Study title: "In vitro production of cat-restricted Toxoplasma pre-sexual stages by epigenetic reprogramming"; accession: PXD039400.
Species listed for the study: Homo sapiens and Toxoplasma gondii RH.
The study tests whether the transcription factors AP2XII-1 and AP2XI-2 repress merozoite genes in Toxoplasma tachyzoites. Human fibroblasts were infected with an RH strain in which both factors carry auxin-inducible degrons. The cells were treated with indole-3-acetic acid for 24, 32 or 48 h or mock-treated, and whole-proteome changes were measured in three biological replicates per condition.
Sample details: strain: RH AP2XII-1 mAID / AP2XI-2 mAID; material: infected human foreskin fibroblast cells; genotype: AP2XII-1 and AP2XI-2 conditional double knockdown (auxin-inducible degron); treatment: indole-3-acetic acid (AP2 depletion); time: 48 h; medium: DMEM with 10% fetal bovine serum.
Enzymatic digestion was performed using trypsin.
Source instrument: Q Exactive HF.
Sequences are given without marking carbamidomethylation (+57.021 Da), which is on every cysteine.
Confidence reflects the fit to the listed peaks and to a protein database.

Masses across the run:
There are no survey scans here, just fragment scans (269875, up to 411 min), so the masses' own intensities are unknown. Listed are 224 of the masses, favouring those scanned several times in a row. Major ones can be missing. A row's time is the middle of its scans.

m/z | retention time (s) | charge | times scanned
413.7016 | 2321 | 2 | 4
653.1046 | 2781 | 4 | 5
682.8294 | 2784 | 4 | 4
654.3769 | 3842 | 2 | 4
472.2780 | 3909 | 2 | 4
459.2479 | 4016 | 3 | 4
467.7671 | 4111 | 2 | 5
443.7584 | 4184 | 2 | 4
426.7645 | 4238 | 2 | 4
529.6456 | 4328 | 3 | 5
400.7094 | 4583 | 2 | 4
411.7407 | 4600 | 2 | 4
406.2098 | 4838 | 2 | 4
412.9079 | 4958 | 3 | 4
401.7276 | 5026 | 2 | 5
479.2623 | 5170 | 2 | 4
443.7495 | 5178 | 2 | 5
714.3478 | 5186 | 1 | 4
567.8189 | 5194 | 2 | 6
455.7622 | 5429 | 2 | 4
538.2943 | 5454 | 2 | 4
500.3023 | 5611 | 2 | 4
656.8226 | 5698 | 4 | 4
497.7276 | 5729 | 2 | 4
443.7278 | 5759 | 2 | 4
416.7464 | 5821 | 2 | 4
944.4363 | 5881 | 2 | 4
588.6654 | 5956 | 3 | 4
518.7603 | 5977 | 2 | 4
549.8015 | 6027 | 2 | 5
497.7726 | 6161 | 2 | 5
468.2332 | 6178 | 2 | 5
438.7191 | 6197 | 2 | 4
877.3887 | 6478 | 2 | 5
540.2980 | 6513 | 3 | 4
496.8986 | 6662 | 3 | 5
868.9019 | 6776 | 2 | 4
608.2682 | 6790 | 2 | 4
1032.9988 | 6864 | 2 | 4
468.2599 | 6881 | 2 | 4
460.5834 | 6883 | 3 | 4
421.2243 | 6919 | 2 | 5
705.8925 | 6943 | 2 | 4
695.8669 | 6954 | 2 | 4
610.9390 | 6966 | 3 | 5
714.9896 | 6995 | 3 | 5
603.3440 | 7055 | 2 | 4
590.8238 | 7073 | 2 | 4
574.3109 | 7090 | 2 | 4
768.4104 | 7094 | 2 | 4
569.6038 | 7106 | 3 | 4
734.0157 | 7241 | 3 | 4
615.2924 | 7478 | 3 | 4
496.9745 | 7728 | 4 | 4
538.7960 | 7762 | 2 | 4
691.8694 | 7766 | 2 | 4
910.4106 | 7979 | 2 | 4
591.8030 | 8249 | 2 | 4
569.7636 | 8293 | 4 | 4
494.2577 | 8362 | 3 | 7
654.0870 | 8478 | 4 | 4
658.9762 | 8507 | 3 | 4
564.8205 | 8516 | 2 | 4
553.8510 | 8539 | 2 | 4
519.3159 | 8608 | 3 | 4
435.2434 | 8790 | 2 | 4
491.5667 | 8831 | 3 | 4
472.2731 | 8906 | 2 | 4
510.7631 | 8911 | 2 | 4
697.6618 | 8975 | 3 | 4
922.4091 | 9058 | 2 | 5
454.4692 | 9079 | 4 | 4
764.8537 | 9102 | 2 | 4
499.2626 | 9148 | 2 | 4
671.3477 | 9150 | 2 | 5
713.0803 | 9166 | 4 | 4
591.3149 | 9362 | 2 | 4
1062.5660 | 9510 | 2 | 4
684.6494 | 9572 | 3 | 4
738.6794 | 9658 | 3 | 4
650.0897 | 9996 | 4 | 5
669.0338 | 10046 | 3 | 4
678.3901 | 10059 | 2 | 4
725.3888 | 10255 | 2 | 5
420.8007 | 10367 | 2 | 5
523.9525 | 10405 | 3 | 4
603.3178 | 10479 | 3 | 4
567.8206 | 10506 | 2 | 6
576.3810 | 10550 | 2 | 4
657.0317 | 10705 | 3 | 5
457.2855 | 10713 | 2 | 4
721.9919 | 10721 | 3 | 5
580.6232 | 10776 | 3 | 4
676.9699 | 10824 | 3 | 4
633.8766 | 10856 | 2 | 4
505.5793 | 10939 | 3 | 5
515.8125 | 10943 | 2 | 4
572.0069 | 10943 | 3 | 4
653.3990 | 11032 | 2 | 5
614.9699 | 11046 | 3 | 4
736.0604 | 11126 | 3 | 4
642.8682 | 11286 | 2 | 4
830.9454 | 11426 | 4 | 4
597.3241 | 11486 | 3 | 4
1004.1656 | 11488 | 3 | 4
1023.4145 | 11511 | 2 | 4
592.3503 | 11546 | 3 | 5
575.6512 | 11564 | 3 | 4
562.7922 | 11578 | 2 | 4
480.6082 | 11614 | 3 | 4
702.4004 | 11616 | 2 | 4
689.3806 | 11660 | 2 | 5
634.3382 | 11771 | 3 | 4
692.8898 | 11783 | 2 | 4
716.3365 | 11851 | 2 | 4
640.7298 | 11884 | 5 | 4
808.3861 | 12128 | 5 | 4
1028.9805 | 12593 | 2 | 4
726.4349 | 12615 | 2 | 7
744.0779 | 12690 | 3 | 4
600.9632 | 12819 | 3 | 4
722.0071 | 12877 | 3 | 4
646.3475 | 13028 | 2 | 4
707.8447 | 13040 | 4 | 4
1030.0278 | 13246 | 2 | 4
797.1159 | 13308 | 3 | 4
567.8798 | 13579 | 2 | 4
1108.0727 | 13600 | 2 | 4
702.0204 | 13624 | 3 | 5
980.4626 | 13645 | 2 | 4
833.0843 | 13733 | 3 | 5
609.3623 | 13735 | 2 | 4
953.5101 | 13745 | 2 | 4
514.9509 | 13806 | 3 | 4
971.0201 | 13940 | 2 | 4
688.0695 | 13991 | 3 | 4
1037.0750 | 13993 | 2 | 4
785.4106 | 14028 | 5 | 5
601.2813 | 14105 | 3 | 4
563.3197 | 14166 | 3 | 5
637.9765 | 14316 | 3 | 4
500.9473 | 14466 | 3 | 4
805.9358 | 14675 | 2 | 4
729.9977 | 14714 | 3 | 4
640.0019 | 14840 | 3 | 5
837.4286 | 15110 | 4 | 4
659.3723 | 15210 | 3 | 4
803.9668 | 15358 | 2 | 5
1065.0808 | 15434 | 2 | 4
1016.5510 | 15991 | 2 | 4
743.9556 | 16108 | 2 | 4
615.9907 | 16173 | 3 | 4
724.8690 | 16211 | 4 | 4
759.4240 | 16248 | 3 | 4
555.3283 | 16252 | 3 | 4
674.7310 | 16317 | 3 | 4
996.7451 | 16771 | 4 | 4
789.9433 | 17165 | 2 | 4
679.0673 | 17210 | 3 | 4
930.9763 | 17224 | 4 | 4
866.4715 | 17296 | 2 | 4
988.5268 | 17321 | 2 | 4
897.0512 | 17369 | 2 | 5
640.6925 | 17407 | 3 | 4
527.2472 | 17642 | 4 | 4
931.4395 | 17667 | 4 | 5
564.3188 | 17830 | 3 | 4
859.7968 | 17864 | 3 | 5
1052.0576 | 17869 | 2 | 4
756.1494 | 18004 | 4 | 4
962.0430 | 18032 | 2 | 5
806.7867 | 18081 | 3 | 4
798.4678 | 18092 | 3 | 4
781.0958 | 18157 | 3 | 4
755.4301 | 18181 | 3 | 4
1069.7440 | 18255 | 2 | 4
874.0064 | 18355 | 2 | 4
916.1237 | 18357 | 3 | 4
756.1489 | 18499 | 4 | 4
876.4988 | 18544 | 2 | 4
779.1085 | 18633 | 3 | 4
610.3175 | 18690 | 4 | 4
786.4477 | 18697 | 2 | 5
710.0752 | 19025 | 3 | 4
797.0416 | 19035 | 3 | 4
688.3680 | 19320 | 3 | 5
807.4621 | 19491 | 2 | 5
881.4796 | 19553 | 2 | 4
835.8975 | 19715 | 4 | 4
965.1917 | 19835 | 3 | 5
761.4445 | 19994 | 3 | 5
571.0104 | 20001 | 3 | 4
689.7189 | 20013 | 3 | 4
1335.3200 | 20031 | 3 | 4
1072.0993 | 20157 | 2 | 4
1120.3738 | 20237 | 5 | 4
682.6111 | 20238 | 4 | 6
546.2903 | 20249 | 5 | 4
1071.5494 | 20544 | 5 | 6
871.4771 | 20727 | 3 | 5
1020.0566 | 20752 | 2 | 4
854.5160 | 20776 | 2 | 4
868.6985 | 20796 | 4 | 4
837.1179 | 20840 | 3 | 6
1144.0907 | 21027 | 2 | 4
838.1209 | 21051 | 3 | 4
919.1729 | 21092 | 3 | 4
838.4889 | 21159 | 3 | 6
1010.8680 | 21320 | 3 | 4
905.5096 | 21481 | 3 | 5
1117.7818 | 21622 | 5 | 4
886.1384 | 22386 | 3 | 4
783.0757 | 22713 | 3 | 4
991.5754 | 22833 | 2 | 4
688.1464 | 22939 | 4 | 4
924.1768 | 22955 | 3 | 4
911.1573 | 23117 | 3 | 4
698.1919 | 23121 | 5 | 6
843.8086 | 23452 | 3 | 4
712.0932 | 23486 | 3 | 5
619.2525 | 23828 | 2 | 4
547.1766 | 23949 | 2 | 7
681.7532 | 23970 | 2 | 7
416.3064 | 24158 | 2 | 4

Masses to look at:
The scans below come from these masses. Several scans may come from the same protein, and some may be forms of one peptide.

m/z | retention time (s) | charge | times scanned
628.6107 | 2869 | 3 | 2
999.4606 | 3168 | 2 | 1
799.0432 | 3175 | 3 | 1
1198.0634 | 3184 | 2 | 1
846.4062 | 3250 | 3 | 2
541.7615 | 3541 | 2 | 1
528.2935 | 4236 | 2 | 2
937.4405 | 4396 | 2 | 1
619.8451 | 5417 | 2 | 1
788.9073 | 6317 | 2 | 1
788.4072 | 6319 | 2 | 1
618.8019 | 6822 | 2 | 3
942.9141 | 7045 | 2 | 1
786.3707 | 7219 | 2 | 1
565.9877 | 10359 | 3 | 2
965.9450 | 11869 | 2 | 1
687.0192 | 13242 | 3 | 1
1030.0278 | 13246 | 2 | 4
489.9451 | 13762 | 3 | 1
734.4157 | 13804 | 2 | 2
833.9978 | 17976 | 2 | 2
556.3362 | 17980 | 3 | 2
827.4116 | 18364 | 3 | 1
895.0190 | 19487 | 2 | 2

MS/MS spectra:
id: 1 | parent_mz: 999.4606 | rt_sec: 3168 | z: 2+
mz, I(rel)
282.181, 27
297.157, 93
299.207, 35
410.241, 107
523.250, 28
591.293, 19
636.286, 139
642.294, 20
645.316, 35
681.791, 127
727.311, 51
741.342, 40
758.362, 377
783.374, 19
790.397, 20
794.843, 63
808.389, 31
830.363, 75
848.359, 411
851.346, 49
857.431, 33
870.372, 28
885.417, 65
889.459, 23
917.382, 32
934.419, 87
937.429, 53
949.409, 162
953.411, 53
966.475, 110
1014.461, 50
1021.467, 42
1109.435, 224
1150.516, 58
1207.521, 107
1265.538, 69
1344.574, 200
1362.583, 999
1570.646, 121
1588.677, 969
Peptide call: LPAQPEPGVCTPDGCTGNK
Confidence: 0.99
From: Tetratricopeptide repeat-containing protein (TGRH88_074200, A0A7J6K456, Toxoplasma gondii)
Peak annotations: 282.181 b3, 297.157 internal-PAQ, 410.241 b4, 523.250 internal-PAQPE, 636.286 y6, 681.791 y13++, 794.843 y15++, 848.359 y8, 949.409 y9, 1109.435 y10, 1265.538 y12, 1344.574 y13-H2O, 1362.583 y13, 1570.646 y15-H2O, 1588.677 y15

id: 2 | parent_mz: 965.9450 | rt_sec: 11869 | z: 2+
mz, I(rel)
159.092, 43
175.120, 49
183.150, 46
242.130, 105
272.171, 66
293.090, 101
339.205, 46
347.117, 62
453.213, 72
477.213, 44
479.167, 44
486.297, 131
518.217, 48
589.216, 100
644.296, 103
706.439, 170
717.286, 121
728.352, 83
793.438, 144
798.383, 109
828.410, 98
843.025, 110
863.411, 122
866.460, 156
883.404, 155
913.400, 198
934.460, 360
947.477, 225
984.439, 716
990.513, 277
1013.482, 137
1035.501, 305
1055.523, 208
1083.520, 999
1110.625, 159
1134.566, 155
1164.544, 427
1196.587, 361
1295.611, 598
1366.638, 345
Peptide call: LHSDPTFDAVLQQWCN
Confidence: 0.99
From: Tetratricopeptide repeat-containing protein (TGRH88_074200, A0A7J6K456, Toxoplasma gondii)
Peak annotations: 159.092 immonium W, 293.090 y2, 453.213 b4, 479.167 y3, 589.216 y4-H2O, 798.383 b7, 913.400 b8, 984.439 b9, 1083.520 b10, 1196.587 b11

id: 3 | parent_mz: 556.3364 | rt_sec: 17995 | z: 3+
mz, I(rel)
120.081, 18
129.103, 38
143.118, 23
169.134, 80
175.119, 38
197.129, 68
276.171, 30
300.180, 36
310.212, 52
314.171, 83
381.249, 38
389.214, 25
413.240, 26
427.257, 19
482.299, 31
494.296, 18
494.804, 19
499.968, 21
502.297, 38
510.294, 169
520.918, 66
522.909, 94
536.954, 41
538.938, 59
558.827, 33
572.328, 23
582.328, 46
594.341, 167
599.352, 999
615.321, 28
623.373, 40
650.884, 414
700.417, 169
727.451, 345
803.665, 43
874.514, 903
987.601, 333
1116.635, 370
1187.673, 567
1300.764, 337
Peptide call: VAPVLAEIFKPLVDR
Confidence: 0.99
From: Aldehyde dehydrogenase (TGVEG_264000, V4ZHL4, Toxoplasma gondii)
Peak annotations: 120.081 immonium F, 143.118 a2, 169.134 internal-PV-CO, 175.119 y1, 197.129 internal-PV, 276.171 internal-FK, 300.180 y5++, 310.212 internal-PVL, 314.171 internal-LAE, 381.249 internal-APVL, 389.214 y3, 413.240 internal-VLAE, 427.257 internal-LAEI, 494.296 y8++, 502.297 y4, 510.294 internal-PVLAE, 558.827 y9++, 582.328 y5-NH3, 594.341 y10++, 599.352 y5, 623.373 internal-PVLAEI, 650.884 y11++, 700.417 y12++, 727.451 y6, 874.514 y7, 987.601 y8, 1116.635 y9, 1187.673 y10, 1300.764 y11

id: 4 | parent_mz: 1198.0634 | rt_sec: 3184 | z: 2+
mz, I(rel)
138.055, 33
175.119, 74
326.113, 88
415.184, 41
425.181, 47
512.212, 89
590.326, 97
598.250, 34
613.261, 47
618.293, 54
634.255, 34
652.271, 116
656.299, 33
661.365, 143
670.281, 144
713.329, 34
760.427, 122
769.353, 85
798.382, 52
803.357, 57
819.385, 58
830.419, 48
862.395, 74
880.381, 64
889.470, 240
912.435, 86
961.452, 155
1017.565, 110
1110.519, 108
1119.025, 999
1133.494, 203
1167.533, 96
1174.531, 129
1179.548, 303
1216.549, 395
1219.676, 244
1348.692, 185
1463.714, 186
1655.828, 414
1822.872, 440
Peptide call: SAPSETTEEDETTKEVAGSAVTR
Confidence: 0.99
From: Histone family DNA-binding protein (TGRH88_047280, A0A7J6K2E7, Toxoplasma gondii)
Peak annotations: 175.119 y1, 415.184 internal-PSET, 590.326 y6, 656.299 b7-H2O, 661.365 y7, 760.427 y8, 803.357 b8, 889.470 y9, 1017.565 y10, 1110.519 y21-NH3++, 1119.025 y21++, 1219.676 y12, 1348.692 y13, 1463.714 y14, 1822.872 y17

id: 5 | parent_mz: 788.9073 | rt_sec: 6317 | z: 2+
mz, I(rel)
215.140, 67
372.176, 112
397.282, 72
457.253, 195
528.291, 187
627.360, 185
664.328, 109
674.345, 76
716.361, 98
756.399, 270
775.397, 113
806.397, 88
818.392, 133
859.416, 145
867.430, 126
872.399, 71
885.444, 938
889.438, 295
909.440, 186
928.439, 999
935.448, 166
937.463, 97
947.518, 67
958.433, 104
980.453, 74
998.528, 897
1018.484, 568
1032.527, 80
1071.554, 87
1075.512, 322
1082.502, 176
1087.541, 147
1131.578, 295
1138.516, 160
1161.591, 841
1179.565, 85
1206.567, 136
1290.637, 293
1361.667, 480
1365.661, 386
Peptide call: LTAEYIEEVAGPQR via the M+1 peak
Confidence: 0.99
From: Tetratricopeptide repeat-containing protein (TGRH88_074200, A0A7J6K456, Toxoplasma gondii)
Peak annotations: 215.140 b2, 372.176 internal-IEE, 457.253 y4, 528.291 y5, 627.360 y6, 756.399 y7, 867.430 y8-H2O, 885.444 y8, 998.528 y9, 1161.591 y10, 1290.637 y11, 1361.667 y12

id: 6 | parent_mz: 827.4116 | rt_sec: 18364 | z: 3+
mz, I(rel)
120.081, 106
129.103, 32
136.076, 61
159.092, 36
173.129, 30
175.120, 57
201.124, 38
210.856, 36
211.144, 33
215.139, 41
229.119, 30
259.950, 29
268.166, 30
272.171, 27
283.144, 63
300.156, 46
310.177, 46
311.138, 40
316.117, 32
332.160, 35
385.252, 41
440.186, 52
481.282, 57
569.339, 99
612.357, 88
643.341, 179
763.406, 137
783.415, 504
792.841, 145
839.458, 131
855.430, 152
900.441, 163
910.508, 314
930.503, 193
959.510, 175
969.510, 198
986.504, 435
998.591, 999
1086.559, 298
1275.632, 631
Peptide call: TLLHFFASSVCCFGPIYAVYK
Confidence: 0.80
From: BOS complex subunit TMEM147 (BN1205_067250, B9Q7Z4, Toxoplasma gondii), if the peptide is right
Peak annotations: 120.081 immonium F, 129.103 y1-H2O, 136.076 immonium Y, 215.139 b2, 268.166 internal-GPI, 310.177 y2, 612.357 b5, 643.341 y5, 910.508 y8, 986.504 b9-H2O

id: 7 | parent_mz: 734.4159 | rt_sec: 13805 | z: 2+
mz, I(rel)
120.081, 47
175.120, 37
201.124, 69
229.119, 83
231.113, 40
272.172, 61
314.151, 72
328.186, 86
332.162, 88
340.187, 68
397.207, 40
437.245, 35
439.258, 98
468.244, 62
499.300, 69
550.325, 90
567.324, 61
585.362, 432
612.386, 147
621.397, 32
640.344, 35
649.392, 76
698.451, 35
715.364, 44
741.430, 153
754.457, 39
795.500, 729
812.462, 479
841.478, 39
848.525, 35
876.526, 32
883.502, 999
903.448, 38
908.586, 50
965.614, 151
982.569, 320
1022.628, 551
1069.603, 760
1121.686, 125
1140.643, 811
Peptide call: DLVASVAAELQVPR
Confidence: 0.99
From: Histone family DNA-binding protein (TGRH88_047280, A0A7J6K2E7, Toxoplasma gondii)
Peak annotations: 175.120 y1, 201.124 a2, 229.119 b2, 272.172 y2, 328.186 b3, 468.244 b5-H2O, 499.300 y4, 612.386 y5, 741.430 y6, 812.462 y7, 883.502 y8, 982.569 y9, 1069.603 y10, 1140.643 y11

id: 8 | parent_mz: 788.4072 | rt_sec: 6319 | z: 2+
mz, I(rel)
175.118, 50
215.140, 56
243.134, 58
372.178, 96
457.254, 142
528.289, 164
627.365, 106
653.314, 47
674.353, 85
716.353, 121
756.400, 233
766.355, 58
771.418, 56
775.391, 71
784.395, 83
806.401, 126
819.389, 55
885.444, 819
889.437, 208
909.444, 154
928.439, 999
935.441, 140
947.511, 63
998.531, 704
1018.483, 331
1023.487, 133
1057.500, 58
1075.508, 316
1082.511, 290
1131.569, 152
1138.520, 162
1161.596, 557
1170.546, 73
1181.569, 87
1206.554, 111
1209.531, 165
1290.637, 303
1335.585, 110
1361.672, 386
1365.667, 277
Peptide call: LTAEYIEEVAGPQR
Confidence: 0.99
From: Tetratricopeptide repeat-containing protein (TGRH88_074200, A0A7J6K456, Toxoplasma gondii)
Peak annotations: 175.118 y1, 215.140 b2, 243.134 internal-IE, 372.178 internal-IEE, 457.254 y4, 528.289 y5, 627.365 y6, 756.400 y7, 885.444 y8, 998.531 y9, 1161.596 y10, 1290.637 y11, 1361.672 y12

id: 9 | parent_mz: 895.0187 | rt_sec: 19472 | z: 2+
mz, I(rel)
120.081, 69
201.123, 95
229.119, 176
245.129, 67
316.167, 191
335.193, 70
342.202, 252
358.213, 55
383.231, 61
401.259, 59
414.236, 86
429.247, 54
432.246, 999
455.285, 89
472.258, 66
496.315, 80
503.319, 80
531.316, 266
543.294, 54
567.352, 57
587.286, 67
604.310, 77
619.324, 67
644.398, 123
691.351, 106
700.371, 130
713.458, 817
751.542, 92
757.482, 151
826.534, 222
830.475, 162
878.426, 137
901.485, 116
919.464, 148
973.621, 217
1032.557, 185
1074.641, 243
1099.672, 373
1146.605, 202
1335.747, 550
Peptide call: APFLNFTQLLIVPSTK
Confidence: 0.99
From: Aldehyde dehydrogenase (TGVEG_264000, V4ZHL4, Toxoplasma gondii)
Peak annotations: 120.081 immonium F, 316.167 b3, 335.193 y3, 358.213 internal-PFL, 414.236 y4-H2O, 429.247 b4, 432.246 y4, 472.258 internal-PFLN, 531.316 y5, 543.294 b5, 619.324 internal-PFLNF, 644.398 y6, 757.482 y7, 919.464 b8, 1032.557 b9, 1099.672 y10
Probably co-isolated: DLLLSSSTFLPLTALAK (2+, m/z 895.52): 229.119 b2, 342.202 b3, 455.285 b4, 503.319 y5, 713.458 y7, 1335.747 y13

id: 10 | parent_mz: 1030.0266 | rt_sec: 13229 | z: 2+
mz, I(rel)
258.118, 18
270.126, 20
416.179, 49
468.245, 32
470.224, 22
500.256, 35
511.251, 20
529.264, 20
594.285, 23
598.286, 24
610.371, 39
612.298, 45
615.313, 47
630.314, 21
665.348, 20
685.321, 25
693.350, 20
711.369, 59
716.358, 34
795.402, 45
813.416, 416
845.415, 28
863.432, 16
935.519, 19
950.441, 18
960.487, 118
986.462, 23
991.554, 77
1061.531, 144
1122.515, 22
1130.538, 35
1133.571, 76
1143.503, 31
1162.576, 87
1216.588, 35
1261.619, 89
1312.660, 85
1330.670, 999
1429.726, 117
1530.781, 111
Peptide call: TGEQLTVPATTFPTFSFSK
Confidence: 0.99
From: Histone family DNA-binding protein (TGRH88_047280, A0A7J6K2E7, Toxoplasma gondii)
Peak annotations: 416.179 b4, 468.245 y4, 511.251 b5-H2O, 529.264 b5, 598.286 y5-NH3, 612.298 b6-H2O, 615.313 y5, 630.314 b6, 711.369 b7-H2O, 716.358 y6, 795.402 y7-H2O, 813.416 y7, 960.487 y8, 1061.531 y9, 1162.576 y10, 1216.588 y11-NH3, 1312.660 y12-H2O, 1330.670 y12, 1429.726 y13, 1530.781 y14

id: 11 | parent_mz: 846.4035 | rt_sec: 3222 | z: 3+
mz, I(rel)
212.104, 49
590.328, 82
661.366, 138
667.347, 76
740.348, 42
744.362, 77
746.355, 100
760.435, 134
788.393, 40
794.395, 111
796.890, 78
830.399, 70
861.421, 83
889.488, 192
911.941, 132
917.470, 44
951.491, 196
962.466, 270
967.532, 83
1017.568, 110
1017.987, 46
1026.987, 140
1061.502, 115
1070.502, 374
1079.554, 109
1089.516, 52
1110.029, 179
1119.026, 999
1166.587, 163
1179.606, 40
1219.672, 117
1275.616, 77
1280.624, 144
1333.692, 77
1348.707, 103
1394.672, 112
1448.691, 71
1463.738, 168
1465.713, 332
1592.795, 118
Against scan 4, this peptide measures about 142.08 Da heavier. Shared peaks include scan 4's y7, y8, y9, y10, y12, y13, y14 and y21++.
Peptide call: AASAPSETTEEDETTKEVAGSAVTR
Confidence: 0.99
From: Histone family DNA-binding protein (TGRH88_047280, A0A7J6K2E7, Toxoplasma gondii)
Peak annotations: 212.104 b3-H2O, 590.328 y6, 661.366 y7, 760.435 y8, 796.890 y15++, 861.421 y16++, 889.488 y9, 911.941 y17++, 962.466 y18++, 1017.568 y10, 1017.987 y19-H2O++, 1026.987 y19++, 1061.502 y20-H2O++, 1070.502 y20++, 1110.029 y21-H2O++, 1119.026 y21++, 1219.672 y12, 1348.707 y13, 1463.738 y14, 1592.795 y15

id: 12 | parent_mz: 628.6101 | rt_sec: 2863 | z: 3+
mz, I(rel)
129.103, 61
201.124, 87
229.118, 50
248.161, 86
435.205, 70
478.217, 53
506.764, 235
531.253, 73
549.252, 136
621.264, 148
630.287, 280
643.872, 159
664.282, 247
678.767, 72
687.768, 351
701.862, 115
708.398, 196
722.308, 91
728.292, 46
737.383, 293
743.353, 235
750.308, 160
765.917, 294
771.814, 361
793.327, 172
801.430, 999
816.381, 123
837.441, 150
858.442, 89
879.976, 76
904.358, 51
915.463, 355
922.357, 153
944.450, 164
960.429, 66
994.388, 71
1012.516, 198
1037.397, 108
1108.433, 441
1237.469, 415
Peptide call: EVIPAHEADEEDADDTK
Confidence: 0.99
From: Histone family DNA-binding protein (TGRH88_047280, A0A7J6K2E7, Toxoplasma gondii)
Peak annotations: 129.103 y1-H2O, 201.124 a2, 229.118 b2, 248.161 y2, 478.217 y4, 549.252 y5, 621.264 internal-PAHEAD, 664.282 y6, 678.767 y12-H2O++, 687.768 y12++, 771.814 y14++, 793.327 y7, 904.358 y8-H2O, 922.357 y8, 944.450 b9-H2O, 1037.397 y9, 1108.433 y10, 1237.469 y11

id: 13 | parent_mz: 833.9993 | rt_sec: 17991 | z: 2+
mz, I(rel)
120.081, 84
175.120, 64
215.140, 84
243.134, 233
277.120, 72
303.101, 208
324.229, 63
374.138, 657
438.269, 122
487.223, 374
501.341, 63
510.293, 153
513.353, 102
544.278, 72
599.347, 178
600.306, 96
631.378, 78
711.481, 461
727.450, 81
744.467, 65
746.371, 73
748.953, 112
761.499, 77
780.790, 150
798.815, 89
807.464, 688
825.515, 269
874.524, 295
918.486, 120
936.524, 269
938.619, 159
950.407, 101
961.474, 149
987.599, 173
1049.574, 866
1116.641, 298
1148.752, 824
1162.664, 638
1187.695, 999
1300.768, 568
Same neutral mass as scan 3, in a different charge state and at about the same time. The peaks in common include scan 3's y1, y5, y6, y7, y8, y9, y10 and y11.
Peptide call: VAPVLAEIFKPLVDR
Confidence: 0.99
From: Aldehyde dehydrogenase (TGVEG_264000, V4ZHL4, Toxoplasma gondii)
Peak annotations: 120.081 immonium F, 175.120 y1, 510.293 internal-PVLAE, 599.347 y5, 631.378 b12-NH3++, 727.450 y6, 748.953 y13++, 874.524 y7, 987.599 y8, 1116.641 y9, 1187.695 y10, 1300.768 y11

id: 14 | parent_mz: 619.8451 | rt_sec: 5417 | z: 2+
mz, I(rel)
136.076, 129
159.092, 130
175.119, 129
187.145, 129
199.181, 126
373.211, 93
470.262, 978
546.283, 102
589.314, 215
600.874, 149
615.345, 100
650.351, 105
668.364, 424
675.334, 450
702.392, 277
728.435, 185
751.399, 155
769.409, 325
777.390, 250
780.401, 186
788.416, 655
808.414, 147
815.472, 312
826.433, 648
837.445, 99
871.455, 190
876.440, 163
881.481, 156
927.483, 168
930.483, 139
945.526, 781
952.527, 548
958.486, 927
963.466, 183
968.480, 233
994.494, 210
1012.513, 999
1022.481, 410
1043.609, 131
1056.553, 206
Peptide call: ILWGTPTPPEK
Confidence: 0.99
From: Aldehyde dehydrogenase (TGVEG_264000, V4ZHL4, Toxoplasma gondii)
Peak annotations: 159.092 immonium W, 199.181 a2, 373.211 y3, 470.262 y4, 650.351 y6-H2O, 808.414 y8-H2O, 826.433 y8, 945.526 b9-H2O, 994.494 y9-H2O, 1012.513 y9

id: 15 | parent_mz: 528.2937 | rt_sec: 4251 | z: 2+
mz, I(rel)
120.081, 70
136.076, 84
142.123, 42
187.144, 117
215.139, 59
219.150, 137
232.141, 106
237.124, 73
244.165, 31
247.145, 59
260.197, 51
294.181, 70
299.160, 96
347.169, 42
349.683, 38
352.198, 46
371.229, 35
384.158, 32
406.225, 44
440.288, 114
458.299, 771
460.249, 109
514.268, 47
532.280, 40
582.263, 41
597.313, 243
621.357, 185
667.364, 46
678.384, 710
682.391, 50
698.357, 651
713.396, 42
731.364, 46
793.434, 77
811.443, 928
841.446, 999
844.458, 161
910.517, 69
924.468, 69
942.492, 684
Peptide call: TIYTFSVPK
Confidence: 0.85
From: Interferon lambda receptor 1 (IFNLR1, Q8IU57, Homo sapiens)
Peak annotations: 120.081 immonium F, 136.076 immonium Y, 187.144 a2, 215.139 b2, 244.165 y2, 678.384 y6, 841.446 y7

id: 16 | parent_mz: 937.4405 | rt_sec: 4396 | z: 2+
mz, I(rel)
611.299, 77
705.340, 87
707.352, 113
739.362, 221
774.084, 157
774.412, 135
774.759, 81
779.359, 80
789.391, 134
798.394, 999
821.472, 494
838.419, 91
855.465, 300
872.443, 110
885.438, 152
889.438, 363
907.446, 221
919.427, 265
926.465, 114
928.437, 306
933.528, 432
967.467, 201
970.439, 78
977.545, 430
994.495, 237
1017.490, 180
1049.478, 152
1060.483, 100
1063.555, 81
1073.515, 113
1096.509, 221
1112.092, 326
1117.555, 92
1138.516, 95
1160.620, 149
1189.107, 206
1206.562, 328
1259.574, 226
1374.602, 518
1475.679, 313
Peptide call: LQQQDYEEVYIQCR via the M+2 peak
Confidence: 0.90
From: Tetratricopeptide repeat-containing protein (TGRH88_074200, A0A7J6K456, Toxoplasma gondii)
Peak annotations: 739.362 y5, 838.419 y6, 967.467 y7, 1096.509 y8, 1259.574 y9, 1374.602 y10

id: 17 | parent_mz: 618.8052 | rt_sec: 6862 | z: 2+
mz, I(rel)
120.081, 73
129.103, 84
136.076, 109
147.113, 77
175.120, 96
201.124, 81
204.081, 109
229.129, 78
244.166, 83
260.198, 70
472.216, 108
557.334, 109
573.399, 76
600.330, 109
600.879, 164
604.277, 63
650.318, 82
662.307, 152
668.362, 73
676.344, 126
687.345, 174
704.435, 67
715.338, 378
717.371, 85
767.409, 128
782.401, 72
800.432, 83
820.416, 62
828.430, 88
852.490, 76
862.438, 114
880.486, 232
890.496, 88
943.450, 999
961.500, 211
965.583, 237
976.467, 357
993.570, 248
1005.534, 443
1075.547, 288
Peptide call: CADDAMTLVLK
Confidence: 0.90
From: Endoglin (ENG, P17813, Homo sapiens)
Peak annotations: 129.103 y1-H2O, 147.113 y1, 204.081 a2, 260.198 y2, 573.399 y5, 704.435 y6, 890.496 y8, 1005.534 y9

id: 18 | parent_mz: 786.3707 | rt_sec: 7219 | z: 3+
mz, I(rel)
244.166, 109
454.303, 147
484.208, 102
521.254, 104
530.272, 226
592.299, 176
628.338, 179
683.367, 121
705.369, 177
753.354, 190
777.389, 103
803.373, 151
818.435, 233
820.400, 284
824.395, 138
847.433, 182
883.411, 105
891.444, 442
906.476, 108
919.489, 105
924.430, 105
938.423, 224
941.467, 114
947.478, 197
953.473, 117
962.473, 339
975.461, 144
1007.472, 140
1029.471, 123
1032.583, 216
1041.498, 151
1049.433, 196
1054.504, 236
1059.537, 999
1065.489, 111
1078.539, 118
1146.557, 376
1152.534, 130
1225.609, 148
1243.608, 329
Peptide call: DEPAAVLTDDSPSPAADLAADSTK
Confidence: 0.90
From: Aldehyde dehydrogenase (TGVEG_264000, V4ZHL4, Toxoplasma gondii)
Peak annotations: 484.208 b5, 521.254 y5, 530.272 y11++, 592.299 y6, 705.369 y7, 803.373 y8-NH3, 820.400 y8, 891.444 y9, 962.473 y10, 1041.498 y11-H2O, 1059.537 y11, 1146.557 y12, 1225.609 y13-H2O, 1243.608 y13

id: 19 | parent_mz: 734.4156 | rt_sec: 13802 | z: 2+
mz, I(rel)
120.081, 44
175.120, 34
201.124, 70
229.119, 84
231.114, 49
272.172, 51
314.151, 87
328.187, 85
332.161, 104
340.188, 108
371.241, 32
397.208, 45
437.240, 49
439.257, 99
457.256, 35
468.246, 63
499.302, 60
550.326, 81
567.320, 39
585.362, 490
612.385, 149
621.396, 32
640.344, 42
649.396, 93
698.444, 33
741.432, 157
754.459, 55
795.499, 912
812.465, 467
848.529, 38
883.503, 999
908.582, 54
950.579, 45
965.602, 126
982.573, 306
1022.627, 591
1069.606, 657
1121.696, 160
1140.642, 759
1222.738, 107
The same precursor as scan 7 and at about the same time. Recurring here: that scan's y4, y5, y6, y7, y8, y9, y10 and y11.
Peptide call: DLVASVAAELQVPR
Confidence: 0.99
From: Histone family DNA-binding protein (TGRH88_047280, A0A7J6K2E7, Toxoplasma gondii)
Peak annotations: 175.120 y1, 201.124 a2, 229.119 b2, 272.172 y2, 328.187 b3, 371.241 y3, 468.246 b5-H2O, 499.302 y4, 567.320 b6-H2O, 612.385 y5, 741.432 y6, 812.465 y7, 883.503 y8, 982.573 y9, 1069.606 y10, 1140.642 y11

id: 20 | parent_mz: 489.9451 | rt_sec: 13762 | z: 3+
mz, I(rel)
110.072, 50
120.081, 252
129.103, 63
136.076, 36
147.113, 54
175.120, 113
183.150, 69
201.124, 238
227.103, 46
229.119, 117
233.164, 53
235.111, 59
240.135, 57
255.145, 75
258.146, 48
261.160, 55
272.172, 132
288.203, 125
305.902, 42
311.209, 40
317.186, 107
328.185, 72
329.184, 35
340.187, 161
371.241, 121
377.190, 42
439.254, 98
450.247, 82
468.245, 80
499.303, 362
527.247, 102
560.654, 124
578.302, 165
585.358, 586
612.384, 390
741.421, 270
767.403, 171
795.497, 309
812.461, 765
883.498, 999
Same neutral mass as scan 19, at another charge. Recurring here: scan 19's y1, y2, y3, y4, y5, y6, y7 and y8.
Peptide call: DLVASVAAELQVPR
Confidence: 0.99
From: Histone family DNA-binding protein (TGRH88_047280, A0A7J6K2E7, Toxoplasma gondii)
Peak annotations: 175.120 y1, 201.124 a2, 229.119 b2, 240.135 internal-VAS-H2O, 255.145 y2-NH3, 258.146 internal-VAS, 272.172 y2, 328.185 b3, 329.184 internal-ASVA, 371.241 y3, 468.245 b5-H2O, 499.303 y4, 612.384 y5, 741.421 y6, 812.461 y7, 883.498 y8

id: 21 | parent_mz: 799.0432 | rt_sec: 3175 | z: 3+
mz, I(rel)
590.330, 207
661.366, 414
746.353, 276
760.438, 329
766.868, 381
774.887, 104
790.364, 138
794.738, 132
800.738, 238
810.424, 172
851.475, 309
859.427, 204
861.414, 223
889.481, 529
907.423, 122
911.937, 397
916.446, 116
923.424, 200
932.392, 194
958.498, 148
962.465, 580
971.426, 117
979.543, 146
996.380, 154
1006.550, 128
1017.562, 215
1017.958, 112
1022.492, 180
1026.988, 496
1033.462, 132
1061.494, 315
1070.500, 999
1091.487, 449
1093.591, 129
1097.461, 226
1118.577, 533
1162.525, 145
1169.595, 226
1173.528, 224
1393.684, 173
Same neutral mass as scan 4, at another charge and at about the same time. The peaks in common include scan 4's y6, y7, y8, y9 and y10.
Peptide call: SAPSETTEEDETTKEVAGSAVTR
Confidence: 0.99
From: Histone family DNA-binding protein (TGRH88_047280, A0A7J6K2E7, Toxoplasma gondii)
Peak annotations: 590.330 y6, 661.366 y7, 746.353 y21+++, 760.438 y8, 861.414 y16++, 889.481 y9, 911.937 y17++, 932.392 b9, 962.465 y18++, 1017.562 y10, 1017.958 y19-H2O++, 1026.988 y19++, 1061.494 y20-H2O++, 1070.500 y20++

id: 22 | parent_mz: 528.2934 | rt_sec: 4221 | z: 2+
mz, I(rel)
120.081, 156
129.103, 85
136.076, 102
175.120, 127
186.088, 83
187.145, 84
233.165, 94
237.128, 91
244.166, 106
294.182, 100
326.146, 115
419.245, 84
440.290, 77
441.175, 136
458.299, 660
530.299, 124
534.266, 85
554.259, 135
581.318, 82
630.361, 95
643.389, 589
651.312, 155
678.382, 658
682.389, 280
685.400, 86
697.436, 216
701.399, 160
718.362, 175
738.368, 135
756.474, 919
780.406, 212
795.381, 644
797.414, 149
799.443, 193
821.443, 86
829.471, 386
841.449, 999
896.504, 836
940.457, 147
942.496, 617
The same precursor as scan 15. The peaks in common include that scan's y2, y6 and y7.
Peptide call: TIYTFSVPK
Confidence: 0.90
From: Interferon lambda receptor 1 (IFNLR1, Q8IU57, Homo sapiens)
Peak annotations: 120.081 immonium F, 129.103 y1-H2O, 136.076 immonium Y, 187.145 a2, 244.166 y2, 678.382 y6, 841.449 y7

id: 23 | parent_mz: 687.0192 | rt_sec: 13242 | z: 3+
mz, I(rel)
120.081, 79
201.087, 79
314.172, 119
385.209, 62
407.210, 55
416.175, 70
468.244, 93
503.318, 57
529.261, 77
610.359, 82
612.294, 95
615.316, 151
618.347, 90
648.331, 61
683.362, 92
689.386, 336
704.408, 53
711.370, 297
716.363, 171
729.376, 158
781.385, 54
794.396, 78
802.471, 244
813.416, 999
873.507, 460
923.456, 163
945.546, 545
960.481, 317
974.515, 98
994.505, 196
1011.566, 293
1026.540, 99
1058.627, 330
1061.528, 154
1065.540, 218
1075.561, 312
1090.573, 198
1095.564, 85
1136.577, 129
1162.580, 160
The same neutral mass as scan 10, in a different charge state and at about the same time. The peaks in common include that scan's b5, y4, y5, y6, y7, y8, y9 and y10.
Peptide call: TGEQLTVPATTFPTFSFSK
Confidence: 0.99
From: Histone family DNA-binding protein (TGRH88_047280, A0A7J6K2E7, Toxoplasma gondii)
Peak annotations: 120.081 immonium F, 407.210 y7++, 416.175 b4, 468.244 y4, 529.261 b5, 612.294 b6-H2O, 615.316 y5, 711.370 b7-H2O, 716.363 y6, 729.376 b7, 813.416 y7, 960.481 y8, 1061.528 y9, 1162.580 y10
Probably co-isolated: AEILAAIADSVAVK (2+, m/z 685.90): 201.087 b2, 314.172 b3, 503.318 y5, 618.347 y6, 689.386 y7, 802.471 y8, 873.507 y9

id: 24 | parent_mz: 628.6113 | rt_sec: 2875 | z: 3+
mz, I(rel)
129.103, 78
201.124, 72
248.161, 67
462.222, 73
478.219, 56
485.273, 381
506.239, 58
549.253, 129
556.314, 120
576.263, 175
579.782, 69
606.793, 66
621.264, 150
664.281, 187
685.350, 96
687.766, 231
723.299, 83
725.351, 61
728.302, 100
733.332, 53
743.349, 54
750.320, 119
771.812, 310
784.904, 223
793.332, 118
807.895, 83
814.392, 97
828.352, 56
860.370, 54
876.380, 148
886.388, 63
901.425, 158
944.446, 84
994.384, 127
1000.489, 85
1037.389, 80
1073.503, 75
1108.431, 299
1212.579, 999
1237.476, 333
The same precursor as scan 12 and at about the same time. The peaks in common include that scan's y5, y6, y7, y9, y10, y11, y12++ and y14++.
Peptide call: EVIPAHEADEEDADDTK
Confidence: 0.99
From: Histone family DNA-binding protein (TGRH88_047280, A0A7J6K2E7, Toxoplasma gondii)
Peak annotations: 129.103 y1-H2O, 201.124 a2, 248.161 y2, 478.219 y4, 506.239 internal-PAHEA, 549.253 y5, 621.264 internal-PAHEAD, 664.281 y6, 687.766 y12++, 723.299 y13++, 771.812 y14++, 793.332 y7, 828.352 y15++, 944.446 b9-H2O, 1037.389 y9, 1073.503 b10-H2O, 1108.431 y10, 1237.476 y11

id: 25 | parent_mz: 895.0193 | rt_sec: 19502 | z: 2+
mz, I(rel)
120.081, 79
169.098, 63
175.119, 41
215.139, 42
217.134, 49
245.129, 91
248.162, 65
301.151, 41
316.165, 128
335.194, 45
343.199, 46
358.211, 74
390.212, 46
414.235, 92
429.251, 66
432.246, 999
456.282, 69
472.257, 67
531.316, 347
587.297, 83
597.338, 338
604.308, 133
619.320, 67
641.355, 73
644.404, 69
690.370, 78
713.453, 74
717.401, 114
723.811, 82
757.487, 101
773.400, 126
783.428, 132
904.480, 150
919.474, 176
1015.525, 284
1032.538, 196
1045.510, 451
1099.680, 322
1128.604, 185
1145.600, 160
The same precursor as scan 9. The peaks in common include that scan's b4, b8, y3, y4, y5, y6, y7 and y10.
Peptide call: APFLNFTQLLIVPSTK
Confidence: 0.99
From: Aldehyde dehydrogenase (TGVEG_264000, V4ZHL4, Toxoplasma gondii)
Peak annotations: 120.081 immonium F, 169.098 b2, 217.134 internal-PF-CO, 245.129 internal-PF, 248.162 y2, 316.165 b3, 335.194 y3, 343.199 internal-TQL, 358.211 internal-PFL, 414.235 y4-H2O, 429.251 b4, 432.246 y4, 456.282 internal-TQLL, 472.257 internal-PFLN, 531.316 y5, 644.404 y6, 690.370 b6, 757.487 y7, 773.400 b7-H2O, 919.474 b8, 1015.525 b9-NH3, 1099.680 y10, 1128.604 b10-NH3

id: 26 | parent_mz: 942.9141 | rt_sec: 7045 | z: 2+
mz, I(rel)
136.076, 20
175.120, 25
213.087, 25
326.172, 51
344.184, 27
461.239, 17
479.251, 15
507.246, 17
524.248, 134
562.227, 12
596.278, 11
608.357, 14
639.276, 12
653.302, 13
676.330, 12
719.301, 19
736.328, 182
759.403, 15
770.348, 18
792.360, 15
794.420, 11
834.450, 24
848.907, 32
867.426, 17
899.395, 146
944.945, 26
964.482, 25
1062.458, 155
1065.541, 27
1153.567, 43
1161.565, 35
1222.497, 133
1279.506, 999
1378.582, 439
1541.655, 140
Peptide call: ETLYVGCYYPDYADR
Confidence: 0.99
From: Aldehyde dehydrogenase (TGVEG_264000, V4ZHL4, Toxoplasma gondii)
Peak annotations: 136.076 immonium Y, 175.120 y1, 213.087 b2-H2O, 326.172 b3-H2O, 344.184 b3, 479.251 a4, 507.246 b4, 524.248 y4, 639.276 y5, 719.301 y6-NH3, 736.328 y6, 899.395 y7, 1062.458 y8, 1222.497 y9, 1279.506 y10, 1378.582 y11, 1541.655 y12

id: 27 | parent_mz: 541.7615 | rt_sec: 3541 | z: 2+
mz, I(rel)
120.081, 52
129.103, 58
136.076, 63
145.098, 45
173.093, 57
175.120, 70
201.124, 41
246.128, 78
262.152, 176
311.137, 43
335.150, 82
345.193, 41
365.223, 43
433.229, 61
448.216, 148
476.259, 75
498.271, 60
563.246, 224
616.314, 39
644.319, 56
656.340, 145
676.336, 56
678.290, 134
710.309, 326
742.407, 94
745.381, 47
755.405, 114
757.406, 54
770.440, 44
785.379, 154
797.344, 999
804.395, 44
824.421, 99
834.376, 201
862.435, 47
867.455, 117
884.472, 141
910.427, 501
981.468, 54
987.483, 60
Peptide call: TALSFDADSR
Confidence: 0.99
From: BOS complex subunit TMEM147 (BN1205_067250, B9Q7Z4, Toxoplasma gondii)
Peak annotations: 120.081 immonium F, 145.098 a2, 173.093 b2, 175.120 y1, 201.124 internal-LS, 262.152 y2, 448.216 y4, 563.246 y5, 710.309 y6, 797.344 y7, 910.427 y8, 981.468 y9

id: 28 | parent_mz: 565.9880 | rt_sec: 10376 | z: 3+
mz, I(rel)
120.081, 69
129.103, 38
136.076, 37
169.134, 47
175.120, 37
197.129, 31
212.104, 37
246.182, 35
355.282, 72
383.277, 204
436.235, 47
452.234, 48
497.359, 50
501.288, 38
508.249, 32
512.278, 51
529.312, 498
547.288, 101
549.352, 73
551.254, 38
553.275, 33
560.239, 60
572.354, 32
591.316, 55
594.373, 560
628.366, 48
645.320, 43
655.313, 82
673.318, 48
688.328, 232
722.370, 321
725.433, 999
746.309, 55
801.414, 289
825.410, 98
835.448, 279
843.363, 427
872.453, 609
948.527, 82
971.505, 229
Peptide call: KPADFEIAVPVPLSGR
Confidence: 0.90
From: Aldehyde dehydrogenase (TGVEG_264000, V4ZHL4, Toxoplasma gondii)
Peak annotations: 120.081 immonium F, 169.134 internal-VP-CO, 175.120 y1, 197.129 internal-VP, 512.278 y5-NH3, 529.312 y5, 560.239 internal-PADFE, 628.366 y6, 673.318 internal-PADFEI, 688.328 b6, 725.433 y7, 801.414 b7, 872.453 b8, 971.505 b9

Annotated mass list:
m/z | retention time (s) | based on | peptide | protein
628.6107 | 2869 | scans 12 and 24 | EVIPAHEADEEDADDTK | Histone family DNA-binding protein (A0A7J6K2E7)
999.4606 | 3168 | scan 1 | LPAQPEPGVCTPDGCTGNK | Tetratricopeptide repeat-containing protein (A0A7J6K456)
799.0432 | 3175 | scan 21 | SAPSETTEEDETTKEVAGSAVTR | Histone family DNA-binding protein (A0A7J6K2E7)
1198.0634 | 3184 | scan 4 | SAPSETTEEDETTKEVAGSAVTR | Histone family DNA-binding protein (A0A7J6K2E7)
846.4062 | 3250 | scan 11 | AASAPSETTEEDETTKEVAGSAVTR | Histone family DNA-binding protein (A0A7J6K2E7)
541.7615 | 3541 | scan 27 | TALSFDADSR | BOS complex subunit TMEM147 (B9Q7Z4)
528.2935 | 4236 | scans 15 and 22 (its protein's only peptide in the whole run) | TIYTFSVPK | IFNLR1 (rests on one peptide)
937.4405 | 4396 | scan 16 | LQQQDYEEVYIQCR via the M+2 peak | Tetratricopeptide repeat-containing protein (A0A7J6K456)
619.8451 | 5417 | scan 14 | ILWGTPTPPEK | Aldehyde dehydrogenase (V4ZHL4)
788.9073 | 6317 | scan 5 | LTAEYIEEVAGPQR via the M+1 peak | Tetratricopeptide repeat-containing protein (A0A7J6K456)
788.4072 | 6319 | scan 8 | LTAEYIEEVAGPQR | Tetratricopeptide repeat-containing protein (A0A7J6K456)
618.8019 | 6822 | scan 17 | CADDAMTLVLK | ENG
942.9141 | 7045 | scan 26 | ETLYVGCYYPDYADR | Aldehyde dehydrogenase (V4ZHL4)
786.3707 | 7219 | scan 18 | DEPAAVLTDDSPSPAADLAADSTK | Aldehyde dehydrogenase (V4ZHL4)
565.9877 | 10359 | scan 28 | KPADFEIAVPVPLSGR | Aldehyde dehydrogenase (V4ZHL4)
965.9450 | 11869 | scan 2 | LHSDPTFDAVLQQWCN | Tetratricopeptide repeat-containing protein (A0A7J6K456)
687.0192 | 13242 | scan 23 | TGEQLTVPATTFPTFSFSK | Histone family DNA-binding protein (A0A7J6K2E7)
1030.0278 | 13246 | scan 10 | TGEQLTVPATTFPTFSFSK | Histone family DNA-binding protein (A0A7J6K2E7)
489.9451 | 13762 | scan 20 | DLVASVAAELQVPR | Histone family DNA-binding protein (A0A7J6K2E7)
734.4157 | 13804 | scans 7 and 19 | DLVASVAAELQVPR | Histone family DNA-binding protein (A0A7J6K2E7)
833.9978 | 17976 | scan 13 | VAPVLAEIFKPLVDR | Aldehyde dehydrogenase (V4ZHL4)
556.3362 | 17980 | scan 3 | VAPVLAEIFKPLVDR | Aldehyde dehydrogenase (V4ZHL4)
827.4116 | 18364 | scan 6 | TLLHFFASSVCCFGPIYAVYK (uncertain) | BOS complex subunit TMEM147 (B9Q7Z4), if the peptide is right
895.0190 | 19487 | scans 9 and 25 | APFLNFTQLLIVPSTK | Aldehyde dehydrogenase (V4ZHL4)

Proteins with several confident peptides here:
- Scans 1, 2, 5, 8 and 16: 4 peptides of Tetratricopeptide repeat-containing protein (TGRH88_074200, A0A7J6K456, Toxoplasma gondii). These scans cover residues 335-348, 771-789, 923-936 and 949-964 of its 964 residues.
- Scans 3, 9, 13, 14, 18, 25, 26 and 28: 6 peptides of Aldehyde dehydrogenase (TGVEG_264000, V4ZHL4, Toxoplasma gondii). These scans cover residues 53-76, 238-252, 289-299, 381-395, 409-424 and 565-580 of its 624 residues.
- Scans 4, 7, 10, 11, 12, 19, 20, 21, 23 and 24: 5 peptides of Histone family DNA-binding protein (TGRH88_047280, A0A7J6K2E7, Toxoplasma gondii). These scans cover residues 99-123, 125-138, 185-203 and 211-227 of its 235 residues.